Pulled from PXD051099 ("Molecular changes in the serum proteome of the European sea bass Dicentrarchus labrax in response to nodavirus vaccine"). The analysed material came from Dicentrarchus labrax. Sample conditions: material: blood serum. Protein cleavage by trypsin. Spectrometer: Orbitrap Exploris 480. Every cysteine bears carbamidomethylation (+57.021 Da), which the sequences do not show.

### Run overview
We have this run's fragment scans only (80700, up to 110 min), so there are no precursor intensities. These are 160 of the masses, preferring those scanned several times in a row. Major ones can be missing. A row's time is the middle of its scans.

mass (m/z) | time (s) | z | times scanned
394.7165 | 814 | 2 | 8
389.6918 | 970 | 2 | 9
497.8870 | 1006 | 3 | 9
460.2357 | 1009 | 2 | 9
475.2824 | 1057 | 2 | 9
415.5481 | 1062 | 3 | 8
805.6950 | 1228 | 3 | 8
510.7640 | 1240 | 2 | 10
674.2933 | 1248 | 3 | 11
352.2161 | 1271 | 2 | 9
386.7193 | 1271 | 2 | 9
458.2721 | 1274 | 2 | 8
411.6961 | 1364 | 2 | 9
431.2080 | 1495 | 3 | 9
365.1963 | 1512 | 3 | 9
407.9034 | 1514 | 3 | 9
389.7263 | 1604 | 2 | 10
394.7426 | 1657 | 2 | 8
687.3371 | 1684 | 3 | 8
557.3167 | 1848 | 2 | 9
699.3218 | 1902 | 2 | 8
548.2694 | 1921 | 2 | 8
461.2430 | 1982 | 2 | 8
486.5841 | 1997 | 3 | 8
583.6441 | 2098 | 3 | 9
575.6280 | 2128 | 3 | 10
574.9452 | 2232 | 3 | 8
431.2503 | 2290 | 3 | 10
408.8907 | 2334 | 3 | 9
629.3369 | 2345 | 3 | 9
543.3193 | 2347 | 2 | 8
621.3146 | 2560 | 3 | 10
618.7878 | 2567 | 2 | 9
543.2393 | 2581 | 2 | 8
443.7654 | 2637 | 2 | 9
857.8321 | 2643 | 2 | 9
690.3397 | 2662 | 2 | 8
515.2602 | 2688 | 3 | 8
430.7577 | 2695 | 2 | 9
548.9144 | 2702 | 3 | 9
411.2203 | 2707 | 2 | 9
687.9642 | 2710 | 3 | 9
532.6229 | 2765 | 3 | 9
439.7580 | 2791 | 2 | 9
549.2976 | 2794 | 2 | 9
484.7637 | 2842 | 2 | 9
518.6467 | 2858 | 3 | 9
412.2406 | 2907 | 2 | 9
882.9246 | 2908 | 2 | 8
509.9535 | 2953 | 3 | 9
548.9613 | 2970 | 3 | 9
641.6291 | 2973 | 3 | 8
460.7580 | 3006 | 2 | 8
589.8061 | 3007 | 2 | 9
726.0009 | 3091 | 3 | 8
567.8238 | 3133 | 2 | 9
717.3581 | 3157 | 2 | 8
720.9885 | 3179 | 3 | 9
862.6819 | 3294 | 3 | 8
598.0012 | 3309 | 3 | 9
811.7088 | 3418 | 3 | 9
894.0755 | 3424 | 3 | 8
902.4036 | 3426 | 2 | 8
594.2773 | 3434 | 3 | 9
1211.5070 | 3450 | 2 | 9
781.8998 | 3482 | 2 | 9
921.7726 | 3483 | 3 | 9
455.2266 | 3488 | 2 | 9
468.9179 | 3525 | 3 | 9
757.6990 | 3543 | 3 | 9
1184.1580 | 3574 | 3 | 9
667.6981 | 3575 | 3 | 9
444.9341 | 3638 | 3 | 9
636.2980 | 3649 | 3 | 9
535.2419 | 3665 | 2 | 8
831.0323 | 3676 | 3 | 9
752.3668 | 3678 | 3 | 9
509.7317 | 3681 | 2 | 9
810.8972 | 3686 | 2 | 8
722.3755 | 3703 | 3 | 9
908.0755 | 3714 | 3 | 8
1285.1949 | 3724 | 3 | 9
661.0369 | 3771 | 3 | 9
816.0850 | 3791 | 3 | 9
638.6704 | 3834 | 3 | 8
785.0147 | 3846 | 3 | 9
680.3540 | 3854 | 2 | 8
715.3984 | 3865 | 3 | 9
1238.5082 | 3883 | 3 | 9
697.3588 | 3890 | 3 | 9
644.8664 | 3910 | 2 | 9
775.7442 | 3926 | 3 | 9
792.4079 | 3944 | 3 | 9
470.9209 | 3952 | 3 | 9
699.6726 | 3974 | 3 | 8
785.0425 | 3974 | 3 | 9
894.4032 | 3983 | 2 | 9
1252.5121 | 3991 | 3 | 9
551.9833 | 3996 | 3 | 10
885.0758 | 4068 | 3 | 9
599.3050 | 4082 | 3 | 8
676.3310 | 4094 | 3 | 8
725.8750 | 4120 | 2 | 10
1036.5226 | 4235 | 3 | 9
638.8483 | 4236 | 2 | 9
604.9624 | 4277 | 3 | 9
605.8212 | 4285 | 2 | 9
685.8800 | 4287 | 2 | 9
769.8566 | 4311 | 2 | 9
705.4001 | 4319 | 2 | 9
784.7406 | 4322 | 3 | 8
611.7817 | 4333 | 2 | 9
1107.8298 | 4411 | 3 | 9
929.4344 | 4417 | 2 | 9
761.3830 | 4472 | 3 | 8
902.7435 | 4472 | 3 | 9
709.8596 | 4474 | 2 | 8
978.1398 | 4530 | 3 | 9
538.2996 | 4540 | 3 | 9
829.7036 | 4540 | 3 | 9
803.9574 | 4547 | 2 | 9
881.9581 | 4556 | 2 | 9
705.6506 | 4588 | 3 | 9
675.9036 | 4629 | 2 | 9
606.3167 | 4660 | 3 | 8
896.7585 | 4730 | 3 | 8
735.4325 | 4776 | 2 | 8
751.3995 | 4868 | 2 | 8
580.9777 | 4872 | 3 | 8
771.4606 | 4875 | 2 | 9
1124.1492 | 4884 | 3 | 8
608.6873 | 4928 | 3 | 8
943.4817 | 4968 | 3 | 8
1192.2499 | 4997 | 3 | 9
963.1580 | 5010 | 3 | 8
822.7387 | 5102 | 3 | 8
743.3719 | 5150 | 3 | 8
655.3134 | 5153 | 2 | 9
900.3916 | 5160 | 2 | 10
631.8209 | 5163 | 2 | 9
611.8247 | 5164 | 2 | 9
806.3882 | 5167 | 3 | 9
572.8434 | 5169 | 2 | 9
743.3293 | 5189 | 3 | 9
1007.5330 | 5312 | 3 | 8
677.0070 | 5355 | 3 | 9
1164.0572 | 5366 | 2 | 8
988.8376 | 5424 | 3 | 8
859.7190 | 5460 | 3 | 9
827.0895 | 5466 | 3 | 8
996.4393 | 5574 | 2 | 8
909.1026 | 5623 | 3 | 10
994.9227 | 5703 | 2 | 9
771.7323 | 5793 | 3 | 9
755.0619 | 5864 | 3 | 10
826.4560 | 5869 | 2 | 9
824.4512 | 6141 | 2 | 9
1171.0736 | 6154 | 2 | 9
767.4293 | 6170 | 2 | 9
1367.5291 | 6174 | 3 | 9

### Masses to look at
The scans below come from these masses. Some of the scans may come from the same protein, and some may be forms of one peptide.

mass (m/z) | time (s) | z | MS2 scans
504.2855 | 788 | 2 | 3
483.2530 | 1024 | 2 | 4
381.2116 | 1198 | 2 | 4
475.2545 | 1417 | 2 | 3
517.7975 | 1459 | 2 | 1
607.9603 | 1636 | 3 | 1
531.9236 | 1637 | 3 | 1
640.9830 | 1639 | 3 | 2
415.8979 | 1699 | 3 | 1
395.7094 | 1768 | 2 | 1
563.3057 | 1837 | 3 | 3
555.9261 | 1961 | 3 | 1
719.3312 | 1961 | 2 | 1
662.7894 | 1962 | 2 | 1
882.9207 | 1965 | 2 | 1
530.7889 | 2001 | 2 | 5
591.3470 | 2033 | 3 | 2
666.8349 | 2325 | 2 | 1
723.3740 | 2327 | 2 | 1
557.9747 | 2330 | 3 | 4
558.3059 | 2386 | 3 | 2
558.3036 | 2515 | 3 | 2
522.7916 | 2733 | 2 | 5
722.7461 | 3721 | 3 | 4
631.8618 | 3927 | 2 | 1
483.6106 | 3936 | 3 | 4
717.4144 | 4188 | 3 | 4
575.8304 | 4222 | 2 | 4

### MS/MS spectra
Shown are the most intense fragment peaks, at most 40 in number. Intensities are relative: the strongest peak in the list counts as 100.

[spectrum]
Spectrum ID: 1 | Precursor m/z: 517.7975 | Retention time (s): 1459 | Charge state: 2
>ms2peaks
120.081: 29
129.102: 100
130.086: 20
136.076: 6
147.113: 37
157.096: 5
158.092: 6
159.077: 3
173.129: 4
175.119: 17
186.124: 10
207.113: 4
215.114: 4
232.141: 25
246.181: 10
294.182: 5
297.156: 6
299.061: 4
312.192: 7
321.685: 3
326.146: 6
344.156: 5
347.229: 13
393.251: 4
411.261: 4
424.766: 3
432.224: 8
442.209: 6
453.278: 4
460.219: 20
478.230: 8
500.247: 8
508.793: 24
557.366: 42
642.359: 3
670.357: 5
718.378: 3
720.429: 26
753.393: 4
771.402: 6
Peaks accounted for: 147.113 (y1 +K); 246.181 (y2 +V); 347.229 (y3 +T); 557.366 (y5 +PI); 720.429 (y6 +Y); 424.766 (y7++ +K); 453.278 (y8++ +G); 478.230 (b4); 129.102 (y1-H2O); 130.086 (y1-NH3); 297.156 (b3-H2O); 460.219 (b4-H2O); 670.357 (b6-H2O); 771.402 (b7-H2O); 159.077 (a2); 508.793 (precursor-H2O++); 186.124 (internal GK); 294.182 (internal PIT-H2O); 312.192 (internal PIT); 411.261 (internal PITV); 136.076 (Y immonium)
Assignment: EGKYPITVK (confidence 99%)
Protein: Complement C3 (LOC127354389, A0A8C4HN87)

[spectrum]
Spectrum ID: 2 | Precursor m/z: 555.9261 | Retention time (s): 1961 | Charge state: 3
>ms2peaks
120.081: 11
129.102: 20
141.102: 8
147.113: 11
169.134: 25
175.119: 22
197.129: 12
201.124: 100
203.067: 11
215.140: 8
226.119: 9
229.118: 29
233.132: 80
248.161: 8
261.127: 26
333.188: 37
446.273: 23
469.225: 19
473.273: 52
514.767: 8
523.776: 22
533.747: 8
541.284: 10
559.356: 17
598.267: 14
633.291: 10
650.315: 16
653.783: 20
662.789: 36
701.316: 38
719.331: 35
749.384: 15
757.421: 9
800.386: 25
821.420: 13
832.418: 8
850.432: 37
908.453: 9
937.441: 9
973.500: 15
Peaks accounted for: 175.119 (y1 +R); 541.284 (y5); 701.316 (y6 +C); 800.386 (y7 +V); 937.441 (y8 +H); 469.225 (y8++); 533.747 (y9++ +E); 598.267 (y10++ +E); 662.789 (y11++ +E); 719.331 (y12++ +I); 229.118 (b2 +DL); 653.783 (y11-H2O++); 201.124 (a2)
Assignment: DLIEEEHVCSAAHR (confidence 99%)
Protein: Complement C3 (LOC127354389, A0A8C4HN87)

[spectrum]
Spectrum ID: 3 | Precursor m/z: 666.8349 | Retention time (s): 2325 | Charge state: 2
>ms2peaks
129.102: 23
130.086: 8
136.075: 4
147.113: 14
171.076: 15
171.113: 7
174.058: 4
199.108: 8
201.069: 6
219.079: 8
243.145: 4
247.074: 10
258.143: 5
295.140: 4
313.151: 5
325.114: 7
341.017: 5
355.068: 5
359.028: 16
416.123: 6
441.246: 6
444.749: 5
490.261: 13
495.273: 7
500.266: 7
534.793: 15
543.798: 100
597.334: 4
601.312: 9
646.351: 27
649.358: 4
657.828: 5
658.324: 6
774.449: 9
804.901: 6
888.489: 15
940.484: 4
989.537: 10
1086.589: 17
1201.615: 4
Peaks accounted for: 147.113 (y1 +K); 490.261 (y5); 646.351 (y7 +GV); 774.449 (y8 +K); 888.489 (y9 +N); 444.749 (y9++); 989.537 (y10 +T); 495.273 (y10++); 1086.589 (y11 +P); 543.798 (y11++); 1201.615 (y12 +D); 601.312 (y12++); 247.074 (b2 +MD); 129.102 (y1-H2O); 130.086 (y1-NH3); 258.143 (y2-NH3); 534.793 (y11-H2O++); 219.079 (a2); 657.828 (precursor-H2O++); 658.324 (precursor-NH3++); 171.113 (internal PT-CO); 199.108 (internal PT); 243.145 (internal NK); 295.140 (internal PTN-H2O); 313.151 (internal PTN); 441.246 (internal PTNK); 597.334 (internal PTNKGV)
Assignment: MDPTNKGVGGTQK (confidence 99%)
Protein: Complement C3 (LOC127354389, A0A8C4HN87)

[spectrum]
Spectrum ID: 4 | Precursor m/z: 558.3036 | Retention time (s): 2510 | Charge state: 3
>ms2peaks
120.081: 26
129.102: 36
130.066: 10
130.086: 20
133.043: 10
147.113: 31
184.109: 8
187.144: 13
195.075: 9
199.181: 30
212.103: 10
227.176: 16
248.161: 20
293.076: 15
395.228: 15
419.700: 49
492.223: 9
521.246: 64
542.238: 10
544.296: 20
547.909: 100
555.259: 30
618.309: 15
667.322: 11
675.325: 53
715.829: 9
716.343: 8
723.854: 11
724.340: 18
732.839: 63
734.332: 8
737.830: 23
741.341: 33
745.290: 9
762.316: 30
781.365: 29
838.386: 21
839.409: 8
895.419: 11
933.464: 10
Peaks accounted for: 147.113 (y1 +K); 544.296 (y11++); 667.322 (y13++ +MD); 723.854 (y14++ +I); 227.176 (b2 +II); 129.102 (y1-H2O); 130.086 (y1-NH3); 199.181 (a2)
Assignment: IIIMDPTN[+0.9840]KGVGGTQK (confidence 35%) / IIIMDPTNKGVGGTQ[+0.9840]K (confidence 25%)
The peaks do not settle the modification site.
Protein: Complement C3 (LOC127354389, A0A8C4HN87), if the peptide is right

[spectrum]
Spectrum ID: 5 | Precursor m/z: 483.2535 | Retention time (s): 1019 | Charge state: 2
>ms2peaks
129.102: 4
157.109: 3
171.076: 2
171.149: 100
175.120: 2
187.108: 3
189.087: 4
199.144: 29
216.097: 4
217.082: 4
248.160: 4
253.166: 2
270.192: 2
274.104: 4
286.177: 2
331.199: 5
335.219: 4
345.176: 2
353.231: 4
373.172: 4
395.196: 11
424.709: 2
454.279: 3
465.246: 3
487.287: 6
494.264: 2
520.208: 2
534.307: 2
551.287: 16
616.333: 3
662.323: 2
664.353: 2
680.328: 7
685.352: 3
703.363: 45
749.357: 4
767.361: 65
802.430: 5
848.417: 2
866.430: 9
Peaks accounted for: 248.160 (y2 +TK); 395.196 (y3 +M[+15.9949]); 494.264 (y4 +V); 551.287 (y5 +G); 680.328 (y6 +E); 767.361 (y7 +S); 866.430 (y8 +V); 199.144 (b2 +VV); 286.177 (b3 +S); 129.102 (y1-H2O); 331.199 (y3-CH4SO); 487.287 (y5-CH4SO); 616.333 (y6-CH4SO); 662.323 (y6-H2O); 703.363 (y7-CH4SO); 749.357 (y7-H2O); 802.430 (y8-CH4SO); 848.417 (y8-H2O); 424.709 (y8-H2O++); 171.149 (a2); 187.108 (internal VS); 189.087 (internal SE-CO); 217.082 (internal SE); 274.104 (internal SEG); 373.172 (internal VSEG)
Assignment: VVSEGVM[+15.9949]TK (confidence 99%)
Protein: Complement C3 (LOC127354389, A0A8C4HN87)

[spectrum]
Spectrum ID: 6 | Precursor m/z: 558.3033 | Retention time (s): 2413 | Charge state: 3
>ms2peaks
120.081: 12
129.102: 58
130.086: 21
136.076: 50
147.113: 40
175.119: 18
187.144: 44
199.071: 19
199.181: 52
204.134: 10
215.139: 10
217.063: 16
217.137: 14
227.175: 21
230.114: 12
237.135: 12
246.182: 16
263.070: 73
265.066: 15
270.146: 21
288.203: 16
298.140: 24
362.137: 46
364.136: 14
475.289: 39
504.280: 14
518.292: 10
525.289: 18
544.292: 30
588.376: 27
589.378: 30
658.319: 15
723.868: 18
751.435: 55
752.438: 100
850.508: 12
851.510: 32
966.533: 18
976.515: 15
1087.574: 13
Peaks accounted for: 147.113 (y1 +K); 1087.574 (y11); 544.292 (y11++); 723.868 (y14++ +IMD); 227.175 (b2 +II); 129.102 (y1-H2O); 130.086 (y1-NH3); 658.319 (y13-H2O++); 199.181 (a2)
Assignment: IIIMDPTN[+0.9840]KGVGGTQK (confidence 30%) / IIIMDPTNKGVGGTQ[+0.9840]K (confidence 25%)
The peaks do not settle the modification site.
Protein: Complement C3 (LOC127354389, A0A8C4HN87), if the peptide is right

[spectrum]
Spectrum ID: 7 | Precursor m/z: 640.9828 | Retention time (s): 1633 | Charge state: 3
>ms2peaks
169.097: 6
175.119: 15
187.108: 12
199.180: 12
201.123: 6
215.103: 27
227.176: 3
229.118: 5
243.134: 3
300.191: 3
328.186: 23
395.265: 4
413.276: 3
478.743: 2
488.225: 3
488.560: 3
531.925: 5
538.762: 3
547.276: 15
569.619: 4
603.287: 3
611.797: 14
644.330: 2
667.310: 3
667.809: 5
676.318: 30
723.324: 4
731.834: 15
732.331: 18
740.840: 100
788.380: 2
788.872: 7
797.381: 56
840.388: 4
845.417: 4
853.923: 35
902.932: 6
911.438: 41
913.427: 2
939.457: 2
Peaks accounted for: 175.119 (y1 +R); 478.743 (y8++); 547.276 (y9++ +H); 611.797 (y10++ +E); 676.318 (y11++ +E); 740.840 (y12++ +E); 797.381 (y13++ +I); 531.925 (y13+++); 853.923 (y14++ +L); 569.619 (y14+++); 911.438 (y15++ +D); 215.103 (b2 +VD); 328.186 (b3 +L); 840.388 (y7-NH3); 939.457 (y8-NH3); 538.762 (y9-NH3++); 603.287 (y10-NH3++); 667.310 (y11-H2O++); 667.809 (y11-NH3++); 731.834 (y12-H2O++); 732.331 (y12-NH3++); 788.380 (y13-H2O++); 788.872 (y13-NH3++); 845.417 (y14-NH3++); 902.932 (y15-NH3++); 187.108 (a2); 300.191 (a3); 199.180 (internal LI-CO); 201.123 (internal DL-CO); 227.176 (internal LI); 229.118 (internal DL); 243.134 (internal IE)
Assignment: VDLIEEEHVCSAAHRR (confidence 99%)
Protein: Complement C3 (LOC127354389, A0A8C4HN87)

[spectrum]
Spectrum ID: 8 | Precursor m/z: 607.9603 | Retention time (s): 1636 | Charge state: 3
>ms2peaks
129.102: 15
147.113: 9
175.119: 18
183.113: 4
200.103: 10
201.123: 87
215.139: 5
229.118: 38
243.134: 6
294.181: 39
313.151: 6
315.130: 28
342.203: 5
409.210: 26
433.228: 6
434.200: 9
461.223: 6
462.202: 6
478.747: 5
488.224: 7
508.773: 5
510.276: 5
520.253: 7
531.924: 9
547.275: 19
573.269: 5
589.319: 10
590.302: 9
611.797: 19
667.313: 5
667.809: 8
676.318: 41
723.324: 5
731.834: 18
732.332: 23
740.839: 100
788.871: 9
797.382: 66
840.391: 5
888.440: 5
Compared with scan 7, the neutral mass is about 99.07 Da lighter. Shared peaks include scan 7's y1, y8++, y9++, y10++, y11++, y12++, y13++ and y13+++. Moved by the same mass: that scan's b3 to 229.118 (b2 here).
Peaks accounted for: 175.119 (y1 +R); 478.747 (y8++); 547.275 (y9++ +H); 611.797 (y10++ +E); 676.318 (y11++ +E); 740.839 (y12++ +E); 797.382 (y13++ +I); 531.924 (y13+++); 229.118 (b2 +DL); 342.203 (b3 +I); 840.391 (y7-NH3); 667.313 (y11-H2O++); 667.809 (y11-NH3++); 731.834 (y12-H2O++); 732.332 (y12-NH3++); 788.871 (y13-NH3++); 201.123 (a2); 215.139 (internal IE-CO); 243.134 (internal IE)
Assignment: DLIEEEHVCSAAHRR (confidence 99%)
Protein: Complement C3 (LOC127354389, A0A8C4HN87)

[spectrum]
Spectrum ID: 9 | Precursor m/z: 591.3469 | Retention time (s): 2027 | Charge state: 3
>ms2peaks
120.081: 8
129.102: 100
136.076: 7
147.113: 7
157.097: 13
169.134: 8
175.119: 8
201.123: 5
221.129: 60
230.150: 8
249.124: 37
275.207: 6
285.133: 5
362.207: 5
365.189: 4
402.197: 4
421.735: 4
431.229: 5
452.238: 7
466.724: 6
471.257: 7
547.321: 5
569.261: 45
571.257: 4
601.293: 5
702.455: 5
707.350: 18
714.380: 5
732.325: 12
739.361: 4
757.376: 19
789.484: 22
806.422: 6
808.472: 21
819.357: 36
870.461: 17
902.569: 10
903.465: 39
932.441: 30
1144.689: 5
Peaks accounted for: 147.113 (y1 +K); 275.207 (y2 +K); 702.455 (y6); 789.484 (y7 +S); 902.569 (y8 +I); 1144.689 (y10 +EI); 808.472 (y15++); 157.097 (b2 +GV); 757.376 (b8); 870.461 (b9 +I); 739.361 (b8-H2O); 129.102 (a2); 402.197 (internal ISSN)
Assignment: GVGGTQKEIISSNILKK (confidence 99%)
Protein: Complement C3 (LOC127354389, A0A8C4HN87)

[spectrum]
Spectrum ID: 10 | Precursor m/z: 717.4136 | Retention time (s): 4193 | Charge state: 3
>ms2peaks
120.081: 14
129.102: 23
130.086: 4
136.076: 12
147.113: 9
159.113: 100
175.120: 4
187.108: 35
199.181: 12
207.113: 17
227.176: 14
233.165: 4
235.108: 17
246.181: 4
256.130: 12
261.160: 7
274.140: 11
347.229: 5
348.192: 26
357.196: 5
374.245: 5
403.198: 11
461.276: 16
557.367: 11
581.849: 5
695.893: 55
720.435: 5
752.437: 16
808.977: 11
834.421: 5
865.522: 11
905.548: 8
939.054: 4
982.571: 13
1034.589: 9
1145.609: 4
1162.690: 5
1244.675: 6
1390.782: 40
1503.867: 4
Relative to scan 1, the neutral mass is about 1115.64 Da heavier. The peaks in common include scan 1's y1, y2, y3, y5 and y6. Moved by the same mass, divided by the ion's charge: that scan's y7++ to 982.571 (y17++ here).
Peaks accounted for: 147.113 (y1 +K); 246.181 (y2 +V); 347.229 (y3 +T); 557.367 (y5 +PI); 720.435 (y6 +Y); 905.548 (y8 +GK); 1034.589 (y9 +E); 1162.690 (y10 +K); 581.849 (y10++); 1390.782 (y12 +PM); 695.893 (y12++); 1503.867 (y13 +I); 752.437 (y13++); 808.977 (y14++ +I); 865.522 (y15++ +I); 939.054 (y16++ +F); 982.571 (y17++ +S); 187.108 (b2 +SV); 274.140 (b3 +S); 129.102 (y1-H2O); 130.086 (y1-NH3); 256.130 (b3-H2O); 403.198 (b4-H2O); 159.113 (a2); 199.181 (internal II-CO); 207.113 (internal SF-CO); 227.176 (internal II); 233.165 (internal FI-CO); 235.108 (internal SF); 261.160 (internal FI); 348.192 (internal SFI); 357.196 (internal PMK); 374.245 (internal FII); 461.276 (internal SFII); 120.081 (F immonium); 136.076 (Y immonium)
Assignment: SVSFIIIPMKEGKYPITVK (confidence 99%)
Protein: Complement C3 (LOC127354389, A0A8C4HN87)

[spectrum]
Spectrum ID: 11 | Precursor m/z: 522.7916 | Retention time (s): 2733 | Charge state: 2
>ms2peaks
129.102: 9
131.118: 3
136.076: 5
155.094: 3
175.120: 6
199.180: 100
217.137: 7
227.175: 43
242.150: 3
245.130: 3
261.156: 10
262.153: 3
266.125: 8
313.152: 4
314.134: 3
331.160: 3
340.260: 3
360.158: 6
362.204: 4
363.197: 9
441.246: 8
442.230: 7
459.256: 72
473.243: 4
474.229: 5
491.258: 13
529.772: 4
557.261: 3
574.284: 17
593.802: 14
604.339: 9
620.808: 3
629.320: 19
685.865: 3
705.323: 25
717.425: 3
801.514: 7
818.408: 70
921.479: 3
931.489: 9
Peaks accounted for: 261.156 (y2 +NK); 362.204 (y3 +T); 459.256 (y4 +P); 574.284 (y5 +D); 705.323 (y6 +M); 818.408 (y7 +I); 931.489 (y8 +I); 227.175 (b2 +II); 340.260 (b3 +I); 129.102 (y1-H2O); 441.246 (y4-H2O); 442.230 (y4-NH3); 557.261 (y5-NH3); 199.180 (a2); 217.137 (internal IM-CO); 245.130 (internal IM); 313.152 (internal PTN); 314.134 (internal DPT); 360.158 (internal IMD); 473.243 (internal IIMD)
Assignment: IIIMDPTNK (confidence 99%)
Protein: Complement C3 (LOC127354389, A0A8C4HN87)

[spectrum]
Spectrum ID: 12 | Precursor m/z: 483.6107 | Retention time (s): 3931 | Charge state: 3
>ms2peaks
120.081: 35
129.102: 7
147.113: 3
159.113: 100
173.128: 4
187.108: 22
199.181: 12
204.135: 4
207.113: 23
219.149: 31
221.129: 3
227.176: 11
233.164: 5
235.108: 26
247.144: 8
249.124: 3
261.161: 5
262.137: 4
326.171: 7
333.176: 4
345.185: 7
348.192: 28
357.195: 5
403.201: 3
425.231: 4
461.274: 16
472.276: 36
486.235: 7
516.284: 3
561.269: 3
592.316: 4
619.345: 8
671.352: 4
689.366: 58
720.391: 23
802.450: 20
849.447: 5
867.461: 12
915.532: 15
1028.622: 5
Relative to scan 10, the neutral mass is about 701.41 Da lighter. Recurring here: that scan's b2 and y1. Moved by the same mass, divided by the ion's charge: that scan's y8 to 204.135 (y2 here), y9 to 333.176 (y3 here), y10 to 461.274 (y4 here), y12 to 689.366 (y6 here), y12++ to 345.185 (y6++ here).
Peaks accounted for: 147.113 (y1 +K); 204.135 (y2 +G); 333.176 (y3 +E); 461.274 (y4 +K); 592.316 (y5 +M); 689.366 (y6 +P); 345.185 (y6++); 802.450 (y7 +I); 915.532 (y8 +I); 1028.622 (y9 +I); 187.108 (b2 +SV); 129.102 (y1-H2O); 671.352 (y6-H2O); 403.201 (b4-H2O); 516.284 (b5-H2O); 159.113 (a2); 199.181 (internal II-CO); 207.113 (internal SF-CO); 227.176 (internal II); 233.164 (internal FI-CO); 235.108 (internal SF); 261.161 (internal FI); 357.195 (internal PMK); 486.235 (internal PMKE); 120.081 (F immonium)
Assignment: SVSFIIIPMKEGK (confidence 99%)
Protein: Complement C3 (LOC127354389, A0A8C4HN87)
Another precursor seems to contribute: VFTFPLDK/2 at m/z 483.77, with 247.144 (b2); 348.192 (b3); 472.276 (y4); 619.345 (y5); 720.391 (y6); 867.461 (y7)

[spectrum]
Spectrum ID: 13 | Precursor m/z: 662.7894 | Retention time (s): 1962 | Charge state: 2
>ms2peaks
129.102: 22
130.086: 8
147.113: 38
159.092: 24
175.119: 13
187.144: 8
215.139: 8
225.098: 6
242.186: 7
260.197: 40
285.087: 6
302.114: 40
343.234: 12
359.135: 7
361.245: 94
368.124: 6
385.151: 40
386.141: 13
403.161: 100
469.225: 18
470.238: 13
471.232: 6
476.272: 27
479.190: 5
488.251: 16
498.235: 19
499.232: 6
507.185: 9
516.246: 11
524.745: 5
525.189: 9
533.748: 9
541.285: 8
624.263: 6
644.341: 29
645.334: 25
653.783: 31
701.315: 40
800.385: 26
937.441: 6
Against scan 2, the neutral mass is about 341.19 Da lighter. Shared peaks include that scan's y1, y5, y6, y7, y8, y8++ and y9++.
Peaks accounted for: 175.119 (y1 +R); 541.285 (y5); 701.315 (y6 +C); 800.385 (y7 +V); 937.441 (y8 +H); 469.225 (y8++); 533.748 (y9++ +E); 624.263 (b5); 524.745 (y9-H2O++); 507.185 (b4-H2O); 653.783 (precursor-H2O++)
Assignment: EEEHVCSAAHR (confidence 99%)
Protein: Complement C3 (LOC127354389, A0A8C4HN87)

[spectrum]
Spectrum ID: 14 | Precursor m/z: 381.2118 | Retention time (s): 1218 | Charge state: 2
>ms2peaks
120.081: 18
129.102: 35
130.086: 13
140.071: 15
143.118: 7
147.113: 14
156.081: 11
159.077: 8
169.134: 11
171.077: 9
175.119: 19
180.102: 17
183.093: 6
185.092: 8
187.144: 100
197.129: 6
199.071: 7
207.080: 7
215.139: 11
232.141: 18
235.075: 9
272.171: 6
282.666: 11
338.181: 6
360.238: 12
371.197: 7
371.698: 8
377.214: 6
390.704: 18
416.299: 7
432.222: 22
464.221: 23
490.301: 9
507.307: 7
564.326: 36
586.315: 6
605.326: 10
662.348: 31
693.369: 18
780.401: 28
Peaks accounted for: 175.119 (y1 +R); 377.214 (y3 +TT); 490.301 (y4 +L); 605.326 (y5 +D); 662.348 (y6 +G); 129.102 (a2)
Assignment: VGDLTTR (confidence 99%)
Protein: Complement C3 (LOC127354389, A0A8C4HN87)
Another precursor seems to contribute: TLM[+15.9949]SEGFKGR/3 at m/z 381.19, with 215.139 (b2); 232.141 (y2); 360.238 (y3); 507.307 (y4); 564.326 (y5); 693.369 (y6); 780.401 (y7)

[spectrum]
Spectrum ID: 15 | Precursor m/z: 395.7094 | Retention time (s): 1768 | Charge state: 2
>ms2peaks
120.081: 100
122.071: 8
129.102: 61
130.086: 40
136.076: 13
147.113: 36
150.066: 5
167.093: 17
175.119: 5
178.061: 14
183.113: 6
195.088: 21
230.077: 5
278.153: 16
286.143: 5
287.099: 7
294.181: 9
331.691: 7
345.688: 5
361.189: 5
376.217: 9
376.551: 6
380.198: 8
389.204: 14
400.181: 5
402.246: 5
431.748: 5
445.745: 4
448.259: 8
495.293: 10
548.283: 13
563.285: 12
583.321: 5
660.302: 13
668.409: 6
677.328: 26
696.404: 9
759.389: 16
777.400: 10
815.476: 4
Peaks accounted for: 147.113 (y1 +K); 278.153 (y2 +M); 448.259 (y4 +GI); 563.285 (y5 +D); 677.328 (y6 +N); 400.181 (b4); 129.102 (y1-H2O); 130.086 (y1-NH3); 660.302 (y6-NH3); 287.099 (internal NDG)
Assignment: LNDGIMK (confidence 99%)
Protein: Complement C3 (LOC127354389, A0A8C4HN87)

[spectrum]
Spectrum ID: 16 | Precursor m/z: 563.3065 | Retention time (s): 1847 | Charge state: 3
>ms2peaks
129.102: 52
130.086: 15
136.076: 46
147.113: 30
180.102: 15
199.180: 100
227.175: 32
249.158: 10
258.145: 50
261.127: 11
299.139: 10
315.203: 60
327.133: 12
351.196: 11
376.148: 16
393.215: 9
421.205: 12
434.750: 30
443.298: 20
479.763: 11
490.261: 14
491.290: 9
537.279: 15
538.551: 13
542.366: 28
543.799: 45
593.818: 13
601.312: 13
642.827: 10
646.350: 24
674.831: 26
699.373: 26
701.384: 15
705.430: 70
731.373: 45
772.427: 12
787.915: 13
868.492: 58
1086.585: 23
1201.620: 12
Relative to scan 3, the neutral mass is about 355.24 Da heavier. Recurring here: that scan's y1, y5, y7, y11, y11++, y12 and y12++.
Peaks accounted for: 147.113 (y1 +K); 490.261 (y5); 646.350 (y7 +GV); 1086.585 (y11); 543.799 (y11++); 1201.620 (y12 +D); 601.312 (y12++); 674.831 (y13++ +M[+15.9949]); 731.373 (y14++ +I); 787.915 (y15++ +I); 227.175 (b2 +II); 699.373 (b6); 129.102 (y1-H2O); 130.086 (y1-NH3); 258.145 (y2-NH3); 180.102 (y3-NH3++); 642.827 (y13-CH4SO++); 199.180 (a2); 261.127 (internal IM[+15.9949])
Assignment: IIIM[+15.9949]DPTNKGVGGTQK (confidence 99%)
Protein: Complement C3 (LOC127354389, A0A8C4HN87)

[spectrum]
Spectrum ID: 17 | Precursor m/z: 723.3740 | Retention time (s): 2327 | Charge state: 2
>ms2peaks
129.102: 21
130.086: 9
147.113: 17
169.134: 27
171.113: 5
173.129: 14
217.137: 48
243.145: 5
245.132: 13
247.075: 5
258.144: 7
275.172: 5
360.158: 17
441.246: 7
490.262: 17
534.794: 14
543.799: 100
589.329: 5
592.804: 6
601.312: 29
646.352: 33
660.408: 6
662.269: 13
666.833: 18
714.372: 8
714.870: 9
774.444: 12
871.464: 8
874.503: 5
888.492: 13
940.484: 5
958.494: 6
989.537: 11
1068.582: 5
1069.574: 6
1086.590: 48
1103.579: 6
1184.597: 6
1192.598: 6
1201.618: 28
Relative to scan 3, this peptide measures about 113.08 Da heavier. Recurring here: that scan's y7, y8, y9, y10, y11, y11++, y12 and y12++. Moved by the same mass: that scan's b2 to 360.158 (b3 here).
Peaks accounted for: 147.113 (y1 +K); 275.172 (y2 +Q); 490.262 (y5 +GGT); 589.329 (y6 +V); 646.352 (y7 +G); 774.444 (y8 +K); 888.492 (y9 +N); 989.537 (y10 +T); 1086.590 (y11 +P); 543.799 (y11++); 1201.618 (y12 +D); 601.312 (y12++); 666.833 (y13++ +M); 245.132 (b2 +IM); 360.158 (b3 +D); 129.102 (y1-H2O); 130.086 (y1-NH3); 258.144 (y2-NH3); 871.464 (y9-NH3); 1068.582 (y11-H2O); 534.794 (y11-H2O++); 1184.597 (y12-NH3); 592.804 (y12-NH3++); 217.137 (a2); 714.372 (precursor-H2O++); 243.145 (internal NK); 247.075 (internal MD); 441.246 (internal PTNK); 714.870 (precursor-H2O++ 13C)
Assignment: IMDPTNKGVGGTQK (confidence 99%)
Protein: Complement C3 (LOC127354389, A0A8C4HN87)

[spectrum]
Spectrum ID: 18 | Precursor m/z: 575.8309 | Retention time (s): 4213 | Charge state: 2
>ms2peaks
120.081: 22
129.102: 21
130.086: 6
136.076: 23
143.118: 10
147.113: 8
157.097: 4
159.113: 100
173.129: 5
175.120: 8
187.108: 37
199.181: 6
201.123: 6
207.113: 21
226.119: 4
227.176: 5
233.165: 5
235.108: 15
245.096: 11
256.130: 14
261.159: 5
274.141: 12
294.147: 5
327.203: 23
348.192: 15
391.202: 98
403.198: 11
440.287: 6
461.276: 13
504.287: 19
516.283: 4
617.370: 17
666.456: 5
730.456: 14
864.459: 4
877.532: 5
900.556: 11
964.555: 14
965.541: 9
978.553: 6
Compared with scan 12, this peptide measures about 298.16 Da lighter. The peaks in common include that scan's b2 and y1. Moved by the same mass: that scan's y5 to 294.147 (y2 here), y6 to 391.202 (y3 here), y7 to 504.287 (y4 here), y8 to 617.370 (y5 here), y9 to 730.456 (y6 here).
Peaks accounted for: 147.113 (y1 +K); 294.147 (y2 +M[+15.9949]); 391.202 (y3 +P); 504.287 (y4 +I); 617.370 (y5 +I); 730.456 (y6 +I); 964.555 (y8 +SF); 187.108 (b2 +SV); 274.141 (b3 +S); 129.102 (y1-H2O); 130.086 (y1-NH3); 327.203 (y3-CH4SO); 440.287 (y4-CH4SO); 666.456 (y6-CH4SO); 900.556 (y8-CH4SO); 256.130 (b3-H2O); 403.198 (b4-H2O); 516.283 (b5-H2O); 159.113 (a2); 199.181 (internal II-CO); 207.113 (internal SF-CO); 227.176 (internal II); 233.165 (internal FI-CO); 235.108 (internal SF); 245.096 (internal PM[+15.9949]); 261.159 (internal FI); 348.192 (internal SFI); 461.276 (internal SFII); 120.081 (F immonium)
Assignment: SVSFIIIPM[+15.9949]K (confidence 99%)
Protein: Complement C3 (LOC127354389, A0A8C4HN87)

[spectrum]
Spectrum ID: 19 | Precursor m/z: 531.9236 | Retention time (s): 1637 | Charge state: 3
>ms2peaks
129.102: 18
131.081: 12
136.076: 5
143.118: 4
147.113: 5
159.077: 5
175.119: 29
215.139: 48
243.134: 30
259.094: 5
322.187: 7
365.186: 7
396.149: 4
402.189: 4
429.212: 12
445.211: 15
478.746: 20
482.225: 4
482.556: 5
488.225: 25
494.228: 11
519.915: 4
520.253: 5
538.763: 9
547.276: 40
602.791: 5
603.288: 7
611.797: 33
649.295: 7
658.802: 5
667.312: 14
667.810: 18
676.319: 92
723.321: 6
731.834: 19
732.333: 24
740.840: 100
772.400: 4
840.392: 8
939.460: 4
Compared with scan 8, this peptide measures about 228.11 Da lighter. Shared peaks include scan 8's y1, y8++, y9++, y10++, y11++ and y12++.
Peaks accounted for: 175.119 (y1 +R); 429.212 (y7++); 478.746 (y8++ +V); 547.276 (y9++ +H); 611.797 (y10++ +E); 676.319 (y11++ +E); 740.840 (y12++ +E); 494.228 (y12+++); 243.134 (b2 +IE); 840.392 (y7-NH3); 939.460 (y8-NH3); 538.763 (y9-NH3++); 602.791 (y10-H2O++); 603.288 (y10-NH3++); 667.312 (y11-H2O++); 667.810 (y11-NH3++); 731.834 (y12-H2O++); 732.333 (y12-NH3++); 215.139 (a2); 131.081 (internal SA-CO); 159.077 (internal SA); 259.094 (internal EE); 396.149 (internal EEH)
Assignment: IEEEHVCSAAHRR (confidence 99%)
Protein: Complement C3 (LOC127354389, A0A8C4HN87)

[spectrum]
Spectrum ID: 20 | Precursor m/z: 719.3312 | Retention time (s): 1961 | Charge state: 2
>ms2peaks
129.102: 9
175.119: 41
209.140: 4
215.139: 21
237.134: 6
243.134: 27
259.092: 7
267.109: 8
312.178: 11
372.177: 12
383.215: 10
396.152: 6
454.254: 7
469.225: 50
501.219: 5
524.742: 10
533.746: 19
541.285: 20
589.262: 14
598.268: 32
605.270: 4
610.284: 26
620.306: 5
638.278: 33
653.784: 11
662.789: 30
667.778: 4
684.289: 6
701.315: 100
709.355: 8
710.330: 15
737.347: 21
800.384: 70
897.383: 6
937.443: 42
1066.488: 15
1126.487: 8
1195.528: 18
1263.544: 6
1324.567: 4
Against scan 13, the neutral mass is about 113.08 Da heavier. Shared peaks include scan 13's y1, y5, y6, y7, y8, y8++ and y9++. Shifted by that mass: that scan's b5 to 737.347 (b6 here).
Peaks accounted for: 175.119 (y1 +R); 312.178 (y2 +H); 383.215 (y3 +A); 454.254 (y4 +A); 541.285 (y5 +S); 701.315 (y6 +C); 800.384 (y7 +V); 937.443 (y8 +H); 469.225 (y8++); 1066.488 (y9 +E); 533.746 (y9++); 1195.528 (y10 +E); 598.268 (y10++); 1324.567 (y11 +E); 662.789 (y11++); 243.134 (b2 +IE); 372.177 (b3 +E); 501.219 (b4 +E); 638.278 (b5 +H); 737.347 (b6 +V); 897.383 (b7 +C); 1126.487 (b10 +SAA); 1263.544 (b11 +H); 684.289 (y6-NH3); 524.742 (y9-H2O++); 589.262 (y10-H2O++); 653.784 (y11-H2O++); 215.139 (a2); 610.284 (a5); 709.355 (a6); 710.330 (precursor-H2O++); 209.140 (internal HV-CO); 237.134 (internal HV); 259.092 (internal EE); 267.109 (internal EH); 396.152 (internal EEH)
Assignment: IEEEHVCSAAHR (confidence 99%)
Protein: Complement C3 (LOC127354389, A0A8C4HN87)

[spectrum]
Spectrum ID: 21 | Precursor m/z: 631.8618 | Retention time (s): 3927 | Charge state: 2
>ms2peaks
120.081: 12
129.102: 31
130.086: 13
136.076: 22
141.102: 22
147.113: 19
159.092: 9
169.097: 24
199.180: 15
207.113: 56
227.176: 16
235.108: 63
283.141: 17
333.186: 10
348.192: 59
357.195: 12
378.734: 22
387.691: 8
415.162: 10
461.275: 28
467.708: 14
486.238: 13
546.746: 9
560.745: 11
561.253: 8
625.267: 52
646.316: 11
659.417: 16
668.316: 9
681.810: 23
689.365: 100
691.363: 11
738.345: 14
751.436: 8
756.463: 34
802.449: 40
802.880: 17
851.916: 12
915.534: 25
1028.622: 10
Against scan 12, this peptide measures about 186.10 Da lighter. Recurring here: scan 12's y1, y6, y8 and y9.
Peaks accounted for: 147.113 (y1 +K); 689.365 (y6); 915.534 (y8 +II); 1028.622 (y9 +I); 235.108 (b2 +SF); 348.192 (b3 +I); 461.275 (b4 +I); 802.449 (b7 +IPM); 129.102 (y1-H2O); 130.086 (y1-NH3); 207.113 (a2); 199.180 (internal II-CO); 227.176 (internal II); 357.195 (internal PMK); 486.238 (internal PMKE); 120.081 (F immonium)
Assignment: SFIIIPMKEGK (confidence 99%)
Protein: Complement C3 (LOC127354389, A0A8C4HN87)

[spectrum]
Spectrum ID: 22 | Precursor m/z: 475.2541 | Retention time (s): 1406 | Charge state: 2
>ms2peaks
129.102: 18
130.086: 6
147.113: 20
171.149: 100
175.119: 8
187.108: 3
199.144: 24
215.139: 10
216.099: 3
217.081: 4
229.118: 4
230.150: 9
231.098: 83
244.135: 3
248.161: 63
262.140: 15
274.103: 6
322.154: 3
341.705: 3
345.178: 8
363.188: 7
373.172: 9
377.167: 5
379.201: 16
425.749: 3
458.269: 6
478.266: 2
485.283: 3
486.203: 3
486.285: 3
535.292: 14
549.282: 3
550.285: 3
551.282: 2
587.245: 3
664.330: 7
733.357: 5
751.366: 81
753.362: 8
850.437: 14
Against scan 5, this peptide measures about 16.00 Da lighter. Recurring here: scan 5's b2 and y2. Moved by the same mass: scan 5's y3 to 379.201, y4 to 478.266, y5 to 535.292, y6 to 664.330, y7 to 751.366.
Peaks accounted for: 147.113 (y1 +K); 248.161 (y2 +T); 379.201 (y3 +M); 478.266 (y4 +V); 535.292 (y5 +G); 664.330 (y6 +E); 751.366 (y7 +S); 850.437 (y8 +V); 199.144 (b2 +VV); 129.102 (y1-H2O); 130.086 (y1-NH3); 230.150 (y2-H2O); 733.357 (y7-H2O); 171.149 (a2); 187.108 (internal VS); 217.081 (internal SE); 274.103 (internal SEG); 373.172 (internal VSEG)
Assignment: VVSEGVMTK (confidence 99%)
Protein: Complement C3 (LOC127354389, A0A8C4HN87)

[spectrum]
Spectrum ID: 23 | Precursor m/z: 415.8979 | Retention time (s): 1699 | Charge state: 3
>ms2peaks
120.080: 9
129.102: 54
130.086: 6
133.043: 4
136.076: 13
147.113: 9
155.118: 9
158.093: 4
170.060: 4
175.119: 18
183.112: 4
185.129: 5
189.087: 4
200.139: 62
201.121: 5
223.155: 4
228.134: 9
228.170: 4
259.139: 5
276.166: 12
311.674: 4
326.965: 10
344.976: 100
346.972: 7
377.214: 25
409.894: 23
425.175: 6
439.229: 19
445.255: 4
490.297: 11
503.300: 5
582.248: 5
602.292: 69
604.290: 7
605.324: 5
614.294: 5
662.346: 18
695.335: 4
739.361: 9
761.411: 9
Compared with scan 14, this peptide measures about 484.26 Da heavier. Shared peaks include scan 14's y1, y3, y4, y5 and y6.
Peaks accounted for: 175.119 (y1 +R); 276.166 (y2 +T); 377.214 (y3 +T); 490.297 (y4 +L); 605.324 (y5 +D); 662.346 (y6 +G); 761.411 (y7 +V); 445.255 (y8++ +K); 158.093 (y1-NH3); 259.139 (y2-NH3); 739.361 (b7-NH3); 409.894 (precursor-H2O+++)
Assignment: QEVKVGDLTTR (confidence 99%)
Protein: Complement C3 (LOC127354389, A0A8C4HN87)

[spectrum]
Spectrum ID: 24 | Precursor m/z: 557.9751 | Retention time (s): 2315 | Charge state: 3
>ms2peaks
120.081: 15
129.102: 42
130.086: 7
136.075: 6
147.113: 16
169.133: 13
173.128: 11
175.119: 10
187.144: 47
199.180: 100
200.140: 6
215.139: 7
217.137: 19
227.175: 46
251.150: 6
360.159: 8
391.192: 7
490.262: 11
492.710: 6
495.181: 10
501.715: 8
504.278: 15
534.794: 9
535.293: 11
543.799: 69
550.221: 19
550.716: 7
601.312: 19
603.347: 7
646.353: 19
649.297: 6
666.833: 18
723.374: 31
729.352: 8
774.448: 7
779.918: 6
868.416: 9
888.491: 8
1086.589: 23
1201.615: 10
Against scan 16, the neutral mass is about 15.99 Da lighter. Recurring here: scan 16's b2, y1, y5, y7, y11, y11++, y12 and y12++. Shifted by that mass, divided by the ion's charge: scan 16's y13++ to 666.833, y14++ to 723.374, y15++ to 779.918.
Peaks accounted for: 147.113 (y1 +K); 490.262 (y5); 646.353 (y7 +GV); 774.448 (y8 +K); 888.491 (y9 +N); 1086.589 (y11 +PT); 543.799 (y11++); 1201.615 (y12 +D); 601.312 (y12++); 666.833 (y13++ +M); 723.374 (y14++ +I); 779.918 (y15++ +I); 227.175 (b2 +II); 129.102 (y1-H2O); 130.086 (y1-NH3); 534.794 (y11-H2O++); 199.180 (a2); 360.159 (internal IMD); 535.293 (y11-H2O++ 13C)
Assignment: IIIMDPTNKGVGGTQK (confidence 99%)
Protein: Complement C3 (LOC127354389, A0A8C4HN87)

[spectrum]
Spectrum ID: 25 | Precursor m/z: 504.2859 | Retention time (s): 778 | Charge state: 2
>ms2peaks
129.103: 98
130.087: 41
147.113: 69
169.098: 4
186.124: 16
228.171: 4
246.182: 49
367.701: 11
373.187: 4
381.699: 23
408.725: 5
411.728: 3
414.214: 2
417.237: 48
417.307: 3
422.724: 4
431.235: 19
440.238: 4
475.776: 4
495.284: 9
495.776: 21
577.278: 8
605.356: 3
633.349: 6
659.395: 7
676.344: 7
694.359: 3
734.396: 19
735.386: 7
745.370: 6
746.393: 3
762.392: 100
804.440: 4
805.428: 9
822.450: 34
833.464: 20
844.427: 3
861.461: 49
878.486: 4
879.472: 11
Peaks accounted for: 147.113 (y1 +K); 246.182 (y2 +V); 822.450 (y6); 411.728 (y6++); 475.776 (y7++ +K); 186.124 (b2 +GK); 633.349 (b5 +YRQ); 762.392 (b6 +E); 381.699 (b6++); 861.461 (b7 +V); 431.235 (b7++); 129.103 (y1-H2O); 130.087 (y1-NH3); 228.171 (y2-H2O); 804.440 (y6-H2O); 805.428 (y6-NH3); 169.098 (b2-NH3); 745.370 (b6-NH3); 373.187 (b6-NH3++); 844.427 (b7-NH3); 422.724 (b7-NH3++); 605.356 (a5); 734.396 (a6); 833.464 (a7); 495.284 (precursor-H2O++); 495.776 (precursor-NH3++); 414.214 (internal RQE); 577.278 (internal YRQE)
Assignment: GKYRQEVK (confidence 99%)
Protein: Complement C3 (LOC127354389, A0A8C4HN87)

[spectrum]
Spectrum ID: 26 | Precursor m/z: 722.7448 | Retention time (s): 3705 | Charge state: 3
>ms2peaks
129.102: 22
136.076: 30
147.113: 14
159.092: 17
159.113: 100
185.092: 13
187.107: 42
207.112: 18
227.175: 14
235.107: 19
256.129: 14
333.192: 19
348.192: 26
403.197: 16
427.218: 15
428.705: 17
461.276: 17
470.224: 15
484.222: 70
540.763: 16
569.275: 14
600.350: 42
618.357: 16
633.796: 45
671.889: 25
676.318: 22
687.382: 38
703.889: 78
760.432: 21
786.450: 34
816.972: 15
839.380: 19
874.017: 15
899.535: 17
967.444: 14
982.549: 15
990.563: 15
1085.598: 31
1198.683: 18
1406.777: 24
Relative to scan 10, the neutral mass is about 15.99 Da heavier. The peaks in common include scan 10's b2 and y1. Moved by the same mass, divided by the ion's charge: that scan's y12 to 1406.777, y12++ to 703.889, y13++ to 760.432, y14++ to 816.972, y17++ to 990.563.
Peaks accounted for: 147.113 (y1 +K); 1406.777 (y12); 703.889 (y12++); 760.432 (y13++ +I); 816.972 (y14++ +I); 990.563 (y17++ +SFI); 187.107 (b2 +SV); 129.102 (y1-H2O); 671.889 (y12-CH4SO++); 256.129 (b3-H2O); 403.197 (b4-H2O); 159.113 (a2); 348.192 (internal SFI); 461.276 (internal SFII); 136.076 (Y immonium)
Assignment: SVSFIIIPM[+15.9949]KEGKYPITVK (confidence 90%)
Protein: Complement C3 (LOC127354389, A0A8C4HN87)

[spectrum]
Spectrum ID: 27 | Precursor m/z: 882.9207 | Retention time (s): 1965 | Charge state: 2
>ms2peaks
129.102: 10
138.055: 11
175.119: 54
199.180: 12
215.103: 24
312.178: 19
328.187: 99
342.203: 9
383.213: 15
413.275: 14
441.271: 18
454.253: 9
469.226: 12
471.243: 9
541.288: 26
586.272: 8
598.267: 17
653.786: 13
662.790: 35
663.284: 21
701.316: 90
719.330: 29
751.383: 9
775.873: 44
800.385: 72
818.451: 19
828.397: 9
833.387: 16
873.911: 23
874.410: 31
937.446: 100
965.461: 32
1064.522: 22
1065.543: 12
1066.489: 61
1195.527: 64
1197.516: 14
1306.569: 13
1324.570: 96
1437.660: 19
Compared with scan 2, this peptide measures about 99.07 Da heavier. Recurring here: scan 2's y5, y6, y7, y8, y8++, y10++, y11++ and y12++. Moved by the same mass: scan 2's b2 to 328.187 (b3 here).
Peaks accounted for: 175.119 (y1 +R); 312.178 (y2 +H); 383.213 (y3 +A); 454.253 (y4 +A); 541.288 (y5 +S); 701.316 (y6 +C); 800.385 (y7 +V); 937.446 (y8 +H); 469.226 (y8++); 1066.489 (y9 +E); 1195.527 (y10 +E); 598.267 (y10++); 1324.570 (y11 +E); 662.790 (y11++); 1437.660 (y12 +I); 719.330 (y12++); 775.873 (y13++ +L); 833.387 (y14++ +D); 215.103 (b2 +VD); 328.187 (b3 +L); 441.271 (b4 +I); 828.397 (b7 +EEE); 965.461 (b8 +H); 1064.522 (b9 +V); 1306.569 (y11-H2O); 653.786 (y11-H2O++); 413.275 (a4); 873.911 (precursor-H2O++); 874.410 (precursor-NH3++); 342.203 (internal DLI); 471.243 (internal DLIE)
Assignment: VDLIEEEHVCSAAHR (confidence 99%)
Protein: Complement C3 (LOC127354389, A0A8C4HN87)

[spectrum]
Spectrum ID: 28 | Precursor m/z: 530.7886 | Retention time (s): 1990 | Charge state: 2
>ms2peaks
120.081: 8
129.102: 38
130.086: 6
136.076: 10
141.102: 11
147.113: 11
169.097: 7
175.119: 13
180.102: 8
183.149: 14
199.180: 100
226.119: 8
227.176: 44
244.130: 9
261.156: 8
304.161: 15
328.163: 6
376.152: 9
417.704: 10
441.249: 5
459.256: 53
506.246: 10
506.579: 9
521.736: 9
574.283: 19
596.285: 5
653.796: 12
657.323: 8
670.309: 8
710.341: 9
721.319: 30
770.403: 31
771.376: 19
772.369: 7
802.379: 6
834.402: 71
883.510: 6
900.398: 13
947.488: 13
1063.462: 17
Against scan 11, this peptide measures about 15.99 Da heavier. Recurring here: scan 11's b2, y2, y4 and y5. Moved by the same mass: that scan's y6 to 721.319, y7 to 834.402, y8 to 947.488.
Peaks accounted for: 147.113 (y1 +K); 261.156 (y2 +N); 459.256 (y4 +PT); 574.283 (y5 +D); 721.319 (y6 +M[+15.9949]); 834.402 (y7 +I); 417.704 (y7++); 947.488 (y8 +I); 227.176 (b2 +II); 129.102 (y1-H2O); 130.086 (y1-NH3); 244.130 (y2-NH3); 441.249 (y4-H2O); 657.323 (y6-CH4SO); 770.403 (y7-CH4SO); 199.180 (a2); 376.152 (internal IM[+15.9949]D)
Assignment: IIIM[+15.9949]DPTNK (confidence 99%)
Protein: Complement C3 (LOC127354389, A0A8C4HN87)

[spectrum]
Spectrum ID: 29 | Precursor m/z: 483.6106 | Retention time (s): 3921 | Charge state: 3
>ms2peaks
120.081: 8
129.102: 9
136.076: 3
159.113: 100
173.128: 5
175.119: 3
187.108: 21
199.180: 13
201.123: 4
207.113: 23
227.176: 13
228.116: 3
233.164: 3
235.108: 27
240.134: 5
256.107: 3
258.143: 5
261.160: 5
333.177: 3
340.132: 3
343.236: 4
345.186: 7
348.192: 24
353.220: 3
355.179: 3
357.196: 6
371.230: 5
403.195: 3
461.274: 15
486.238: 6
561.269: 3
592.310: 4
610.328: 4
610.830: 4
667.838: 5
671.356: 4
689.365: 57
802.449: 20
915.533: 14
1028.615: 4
The same precursor as scan 12 and at about the same time. Recurring here: that scan's y3, y4, y5, y6, y6++, y7, y8 and y9.
Peaks accounted for: 333.177 (y3 +EGK); 461.274 (y4 +K); 592.310 (y5 +M); 689.365 (y6 +P); 345.186 (y6++); 802.449 (y7 +I); 915.533 (y8 +I); 1028.615 (y9 +I); 187.108 (b2 +SV); 129.102 (y1-H2O); 671.356 (y6-H2O); 403.195 (b4-H2O); 159.113 (a2); 199.180 (internal II-CO); 207.113 (internal SF-CO); 227.176 (internal II); 233.164 (internal FI-CO); 235.108 (internal SF); 240.134 (internal KE-H2O); 258.143 (internal KE); 261.160 (internal FI); 348.192 (internal SFI); 357.196 (internal PMK); 486.238 (internal PMKE); 120.081 (F immonium)
Assignment: SVSFIIIPMKEGK (confidence 99%)
Protein: Complement C3 (LOC127354389, A0A8C4HN87)

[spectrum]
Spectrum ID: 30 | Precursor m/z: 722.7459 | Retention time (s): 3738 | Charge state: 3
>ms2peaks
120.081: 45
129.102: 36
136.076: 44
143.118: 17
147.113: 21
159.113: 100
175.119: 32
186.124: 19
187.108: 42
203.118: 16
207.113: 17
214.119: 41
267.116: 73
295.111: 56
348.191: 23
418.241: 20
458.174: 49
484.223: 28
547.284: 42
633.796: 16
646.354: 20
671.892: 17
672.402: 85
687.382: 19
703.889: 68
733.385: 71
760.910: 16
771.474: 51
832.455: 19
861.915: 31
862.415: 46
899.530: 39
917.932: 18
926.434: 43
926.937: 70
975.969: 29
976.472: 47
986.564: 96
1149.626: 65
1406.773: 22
The same precursor as scan 26. Recurring here: that scan's b2, y1, y12 and y12++.
Peaks accounted for: 147.113 (y1 +K); 1406.773 (y12); 703.889 (y12++); 187.108 (b2 +SV); 129.102 (y1-H2O); 646.354 (y11-H2O++); 671.892 (y12-CH4SO++); 159.113 (a2); 348.191 (internal SFI); 120.081 (F immonium); 136.076 (Y immonium)
Assignment: SVSFIIIPM[+15.9949]KEGKYPITVK (confidence 60%)
Protein: Complement C3 (LOC127354389, A0A8C4HN87), if the peptide is right
Another precursor seems to contribute: M[+15.9949]FYSQVSSPLLR/2 at m/z 722.37, with 175.119 (y1); 295.111 (b2); 458.174 (b3); 672.402 (y6); 771.474 (y7); 899.530 (y8); 986.564 (y9); 1149.626 (y10)

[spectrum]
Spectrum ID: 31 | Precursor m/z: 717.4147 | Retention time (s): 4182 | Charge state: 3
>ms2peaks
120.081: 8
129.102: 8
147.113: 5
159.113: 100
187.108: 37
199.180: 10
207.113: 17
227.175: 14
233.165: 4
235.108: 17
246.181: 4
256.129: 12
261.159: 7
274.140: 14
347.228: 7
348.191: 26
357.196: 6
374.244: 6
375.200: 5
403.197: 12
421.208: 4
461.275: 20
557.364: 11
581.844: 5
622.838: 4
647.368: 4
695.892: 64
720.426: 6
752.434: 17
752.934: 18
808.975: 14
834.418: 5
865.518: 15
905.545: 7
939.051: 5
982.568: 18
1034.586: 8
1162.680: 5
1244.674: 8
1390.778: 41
Same precursor as scan 10 and at about the same time. Recurring here: scan 10's y10++, y12, y12++, y13++, y14++, y15++, y16++ and y17++.
Peaks accounted for: 147.113 (y1 +K); 246.181 (y2 +V); 347.228 (y3 +T); 557.364 (y5 +PI); 720.426 (y6 +Y); 905.545 (y8 +GK); 1034.586 (y9 +E); 1162.680 (y10 +K); 581.844 (y10++); 1390.778 (y12 +PM); 695.892 (y12++); 752.434 (y13++ +I); 808.975 (y14++ +I); 865.518 (y15++ +I); 939.051 (y16++ +F); 982.568 (y17++ +S); 187.108 (b2 +SV); 274.140 (b3 +S); 421.208 (b4 +F); 129.102 (y1-H2O); 256.129 (b3-H2O); 403.197 (b4-H2O); 159.113 (a2); 199.180 (internal II-CO); 207.113 (internal SF-CO); 227.175 (internal II); 233.165 (internal FI-CO); 235.108 (internal SF); 261.159 (internal FI); 348.191 (internal SFI); 357.196 (internal PMK); 374.244 (internal FII); 461.275 (internal SFII); 120.081 (F immonium); 752.934 (y13++ 13C)
Assignment: SVSFIIIPMKEGKYPITVK (confidence 99%)
Protein: Complement C3 (LOC127354389, A0A8C4HN87)

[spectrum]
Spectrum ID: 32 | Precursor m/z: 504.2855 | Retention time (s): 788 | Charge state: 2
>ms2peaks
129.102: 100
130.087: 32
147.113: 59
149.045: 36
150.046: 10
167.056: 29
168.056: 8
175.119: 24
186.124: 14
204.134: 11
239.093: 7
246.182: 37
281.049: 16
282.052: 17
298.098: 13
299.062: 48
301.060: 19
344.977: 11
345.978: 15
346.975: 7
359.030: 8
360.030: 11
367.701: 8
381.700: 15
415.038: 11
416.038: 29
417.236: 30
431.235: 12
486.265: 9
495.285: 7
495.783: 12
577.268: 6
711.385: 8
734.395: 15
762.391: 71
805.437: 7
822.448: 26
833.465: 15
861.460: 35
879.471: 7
Same precursor as scan 25 and at about the same time. Shared peaks include that scan's b2, b6, b6++, b7, b7++, y1, y2 and y6.
Peaks accounted for: 147.113 (y1 +K); 246.182 (y2 +V); 822.448 (y6); 186.124 (b2 +GK); 762.391 (b6); 381.700 (b6++); 861.460 (b7 +V); 431.235 (b7++); 129.102 (y1-H2O); 130.087 (y1-NH3); 734.395 (a6); 833.465 (a7); 495.285 (precursor-H2O++)
Assignment: GKYRQEVK (confidence 90%)
Protein: Complement C3 (LOC127354389, A0A8C4HN87)

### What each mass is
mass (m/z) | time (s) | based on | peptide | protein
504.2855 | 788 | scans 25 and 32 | GKYRQEVK | Complement C3 (A0A8C4HN87)
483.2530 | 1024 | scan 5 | VVSEGVM[+15.9949]TK | Complement C3 (A0A8C4HN87)
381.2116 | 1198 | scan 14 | VGDLTTR | Complement C3 (A0A8C4HN87)
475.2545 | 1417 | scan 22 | VVSEGVMTK | Complement C3 (A0A8C4HN87)
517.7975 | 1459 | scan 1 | EGKYPITVK | Complement C3 (A0A8C4HN87)
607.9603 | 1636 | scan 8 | DLIEEEHVCSAAHRR | Complement C3 (A0A8C4HN87)
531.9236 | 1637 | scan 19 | IEEEHVCSAAHRR | Complement C3 (A0A8C4HN87)
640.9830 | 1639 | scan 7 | VDLIEEEHVCSAAHRR | Complement C3 (A0A8C4HN87)
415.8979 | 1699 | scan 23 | QEVKVGDLTTR | Complement C3 (A0A8C4HN87)
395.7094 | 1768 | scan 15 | LNDGIMK | Complement C3 (A0A8C4HN87)
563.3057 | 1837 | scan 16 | IIIM[+15.9949]DPTNKGVGGTQK | Complement C3 (A0A8C4HN87)
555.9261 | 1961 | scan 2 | DLIEEEHVCSAAHR | Complement C3 (A0A8C4HN87)
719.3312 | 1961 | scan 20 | IEEEHVCSAAHR | Complement C3 (A0A8C4HN87)
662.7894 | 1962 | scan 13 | EEEHVCSAAHR | Complement C3 (A0A8C4HN87)
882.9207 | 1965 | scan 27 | VDLIEEEHVCSAAHR | Complement C3 (A0A8C4HN87)
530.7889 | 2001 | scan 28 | IIIM[+15.9949]DPTNK | Complement C3 (A0A8C4HN87)
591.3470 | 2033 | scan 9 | GVGGTQKEIISSNILKK | Complement C3 (A0A8C4HN87)
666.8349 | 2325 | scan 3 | MDPTNKGVGGTQK | Complement C3 (A0A8C4HN87)
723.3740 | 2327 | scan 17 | IMDPTNKGVGGTQK | Complement C3 (A0A8C4HN87)
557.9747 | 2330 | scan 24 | IIIMDPTNKGVGGTQK | Complement C3 (A0A8C4HN87)
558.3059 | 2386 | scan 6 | IIIMDPTN[+0.9840]KGVGGTQK (only a guess) | Complement C3 (A0A8C4HN87), if the peptide is right
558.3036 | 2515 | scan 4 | IIIMDPTN[+0.9840]KGVGGTQK (only a guess) | Complement C3 (A0A8C4HN87), if the peptide is right
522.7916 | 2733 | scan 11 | IIIMDPTNK | Complement C3 (A0A8C4HN87)
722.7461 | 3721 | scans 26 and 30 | SVSFIIIPM[+15.9949]KEGKYPITVK | Complement C3 (A0A8C4HN87)
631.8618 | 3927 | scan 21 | SFIIIPMKEGK | Complement C3 (A0A8C4HN87)
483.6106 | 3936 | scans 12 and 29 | SVSFIIIPMKEGK | Complement C3 (A0A8C4HN87)
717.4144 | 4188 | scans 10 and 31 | SVSFIIIPMKEGKYPITVK | Complement C3 (A0A8C4HN87)
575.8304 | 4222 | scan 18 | SVSFIIIPM[+15.9949]K | Complement C3 (A0A8C4HN87)

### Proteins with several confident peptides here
- Scans 1, 2, 3, 5, 7, 8, 9, 10, 11, 12, 13, 14, 15, 16, 17, 18, 19, 20, 21, 22, 23, 24, 25, 26, 27, 28, 29, 31 and 32: 22 peptides of Complement C3 (LOC127354389, A0A8C4HN87). These scans cover residues 848-897, 905-911, 915-923 and 927-952 of its 1641 residues. Scans 4, 6 and 30 may belong here too.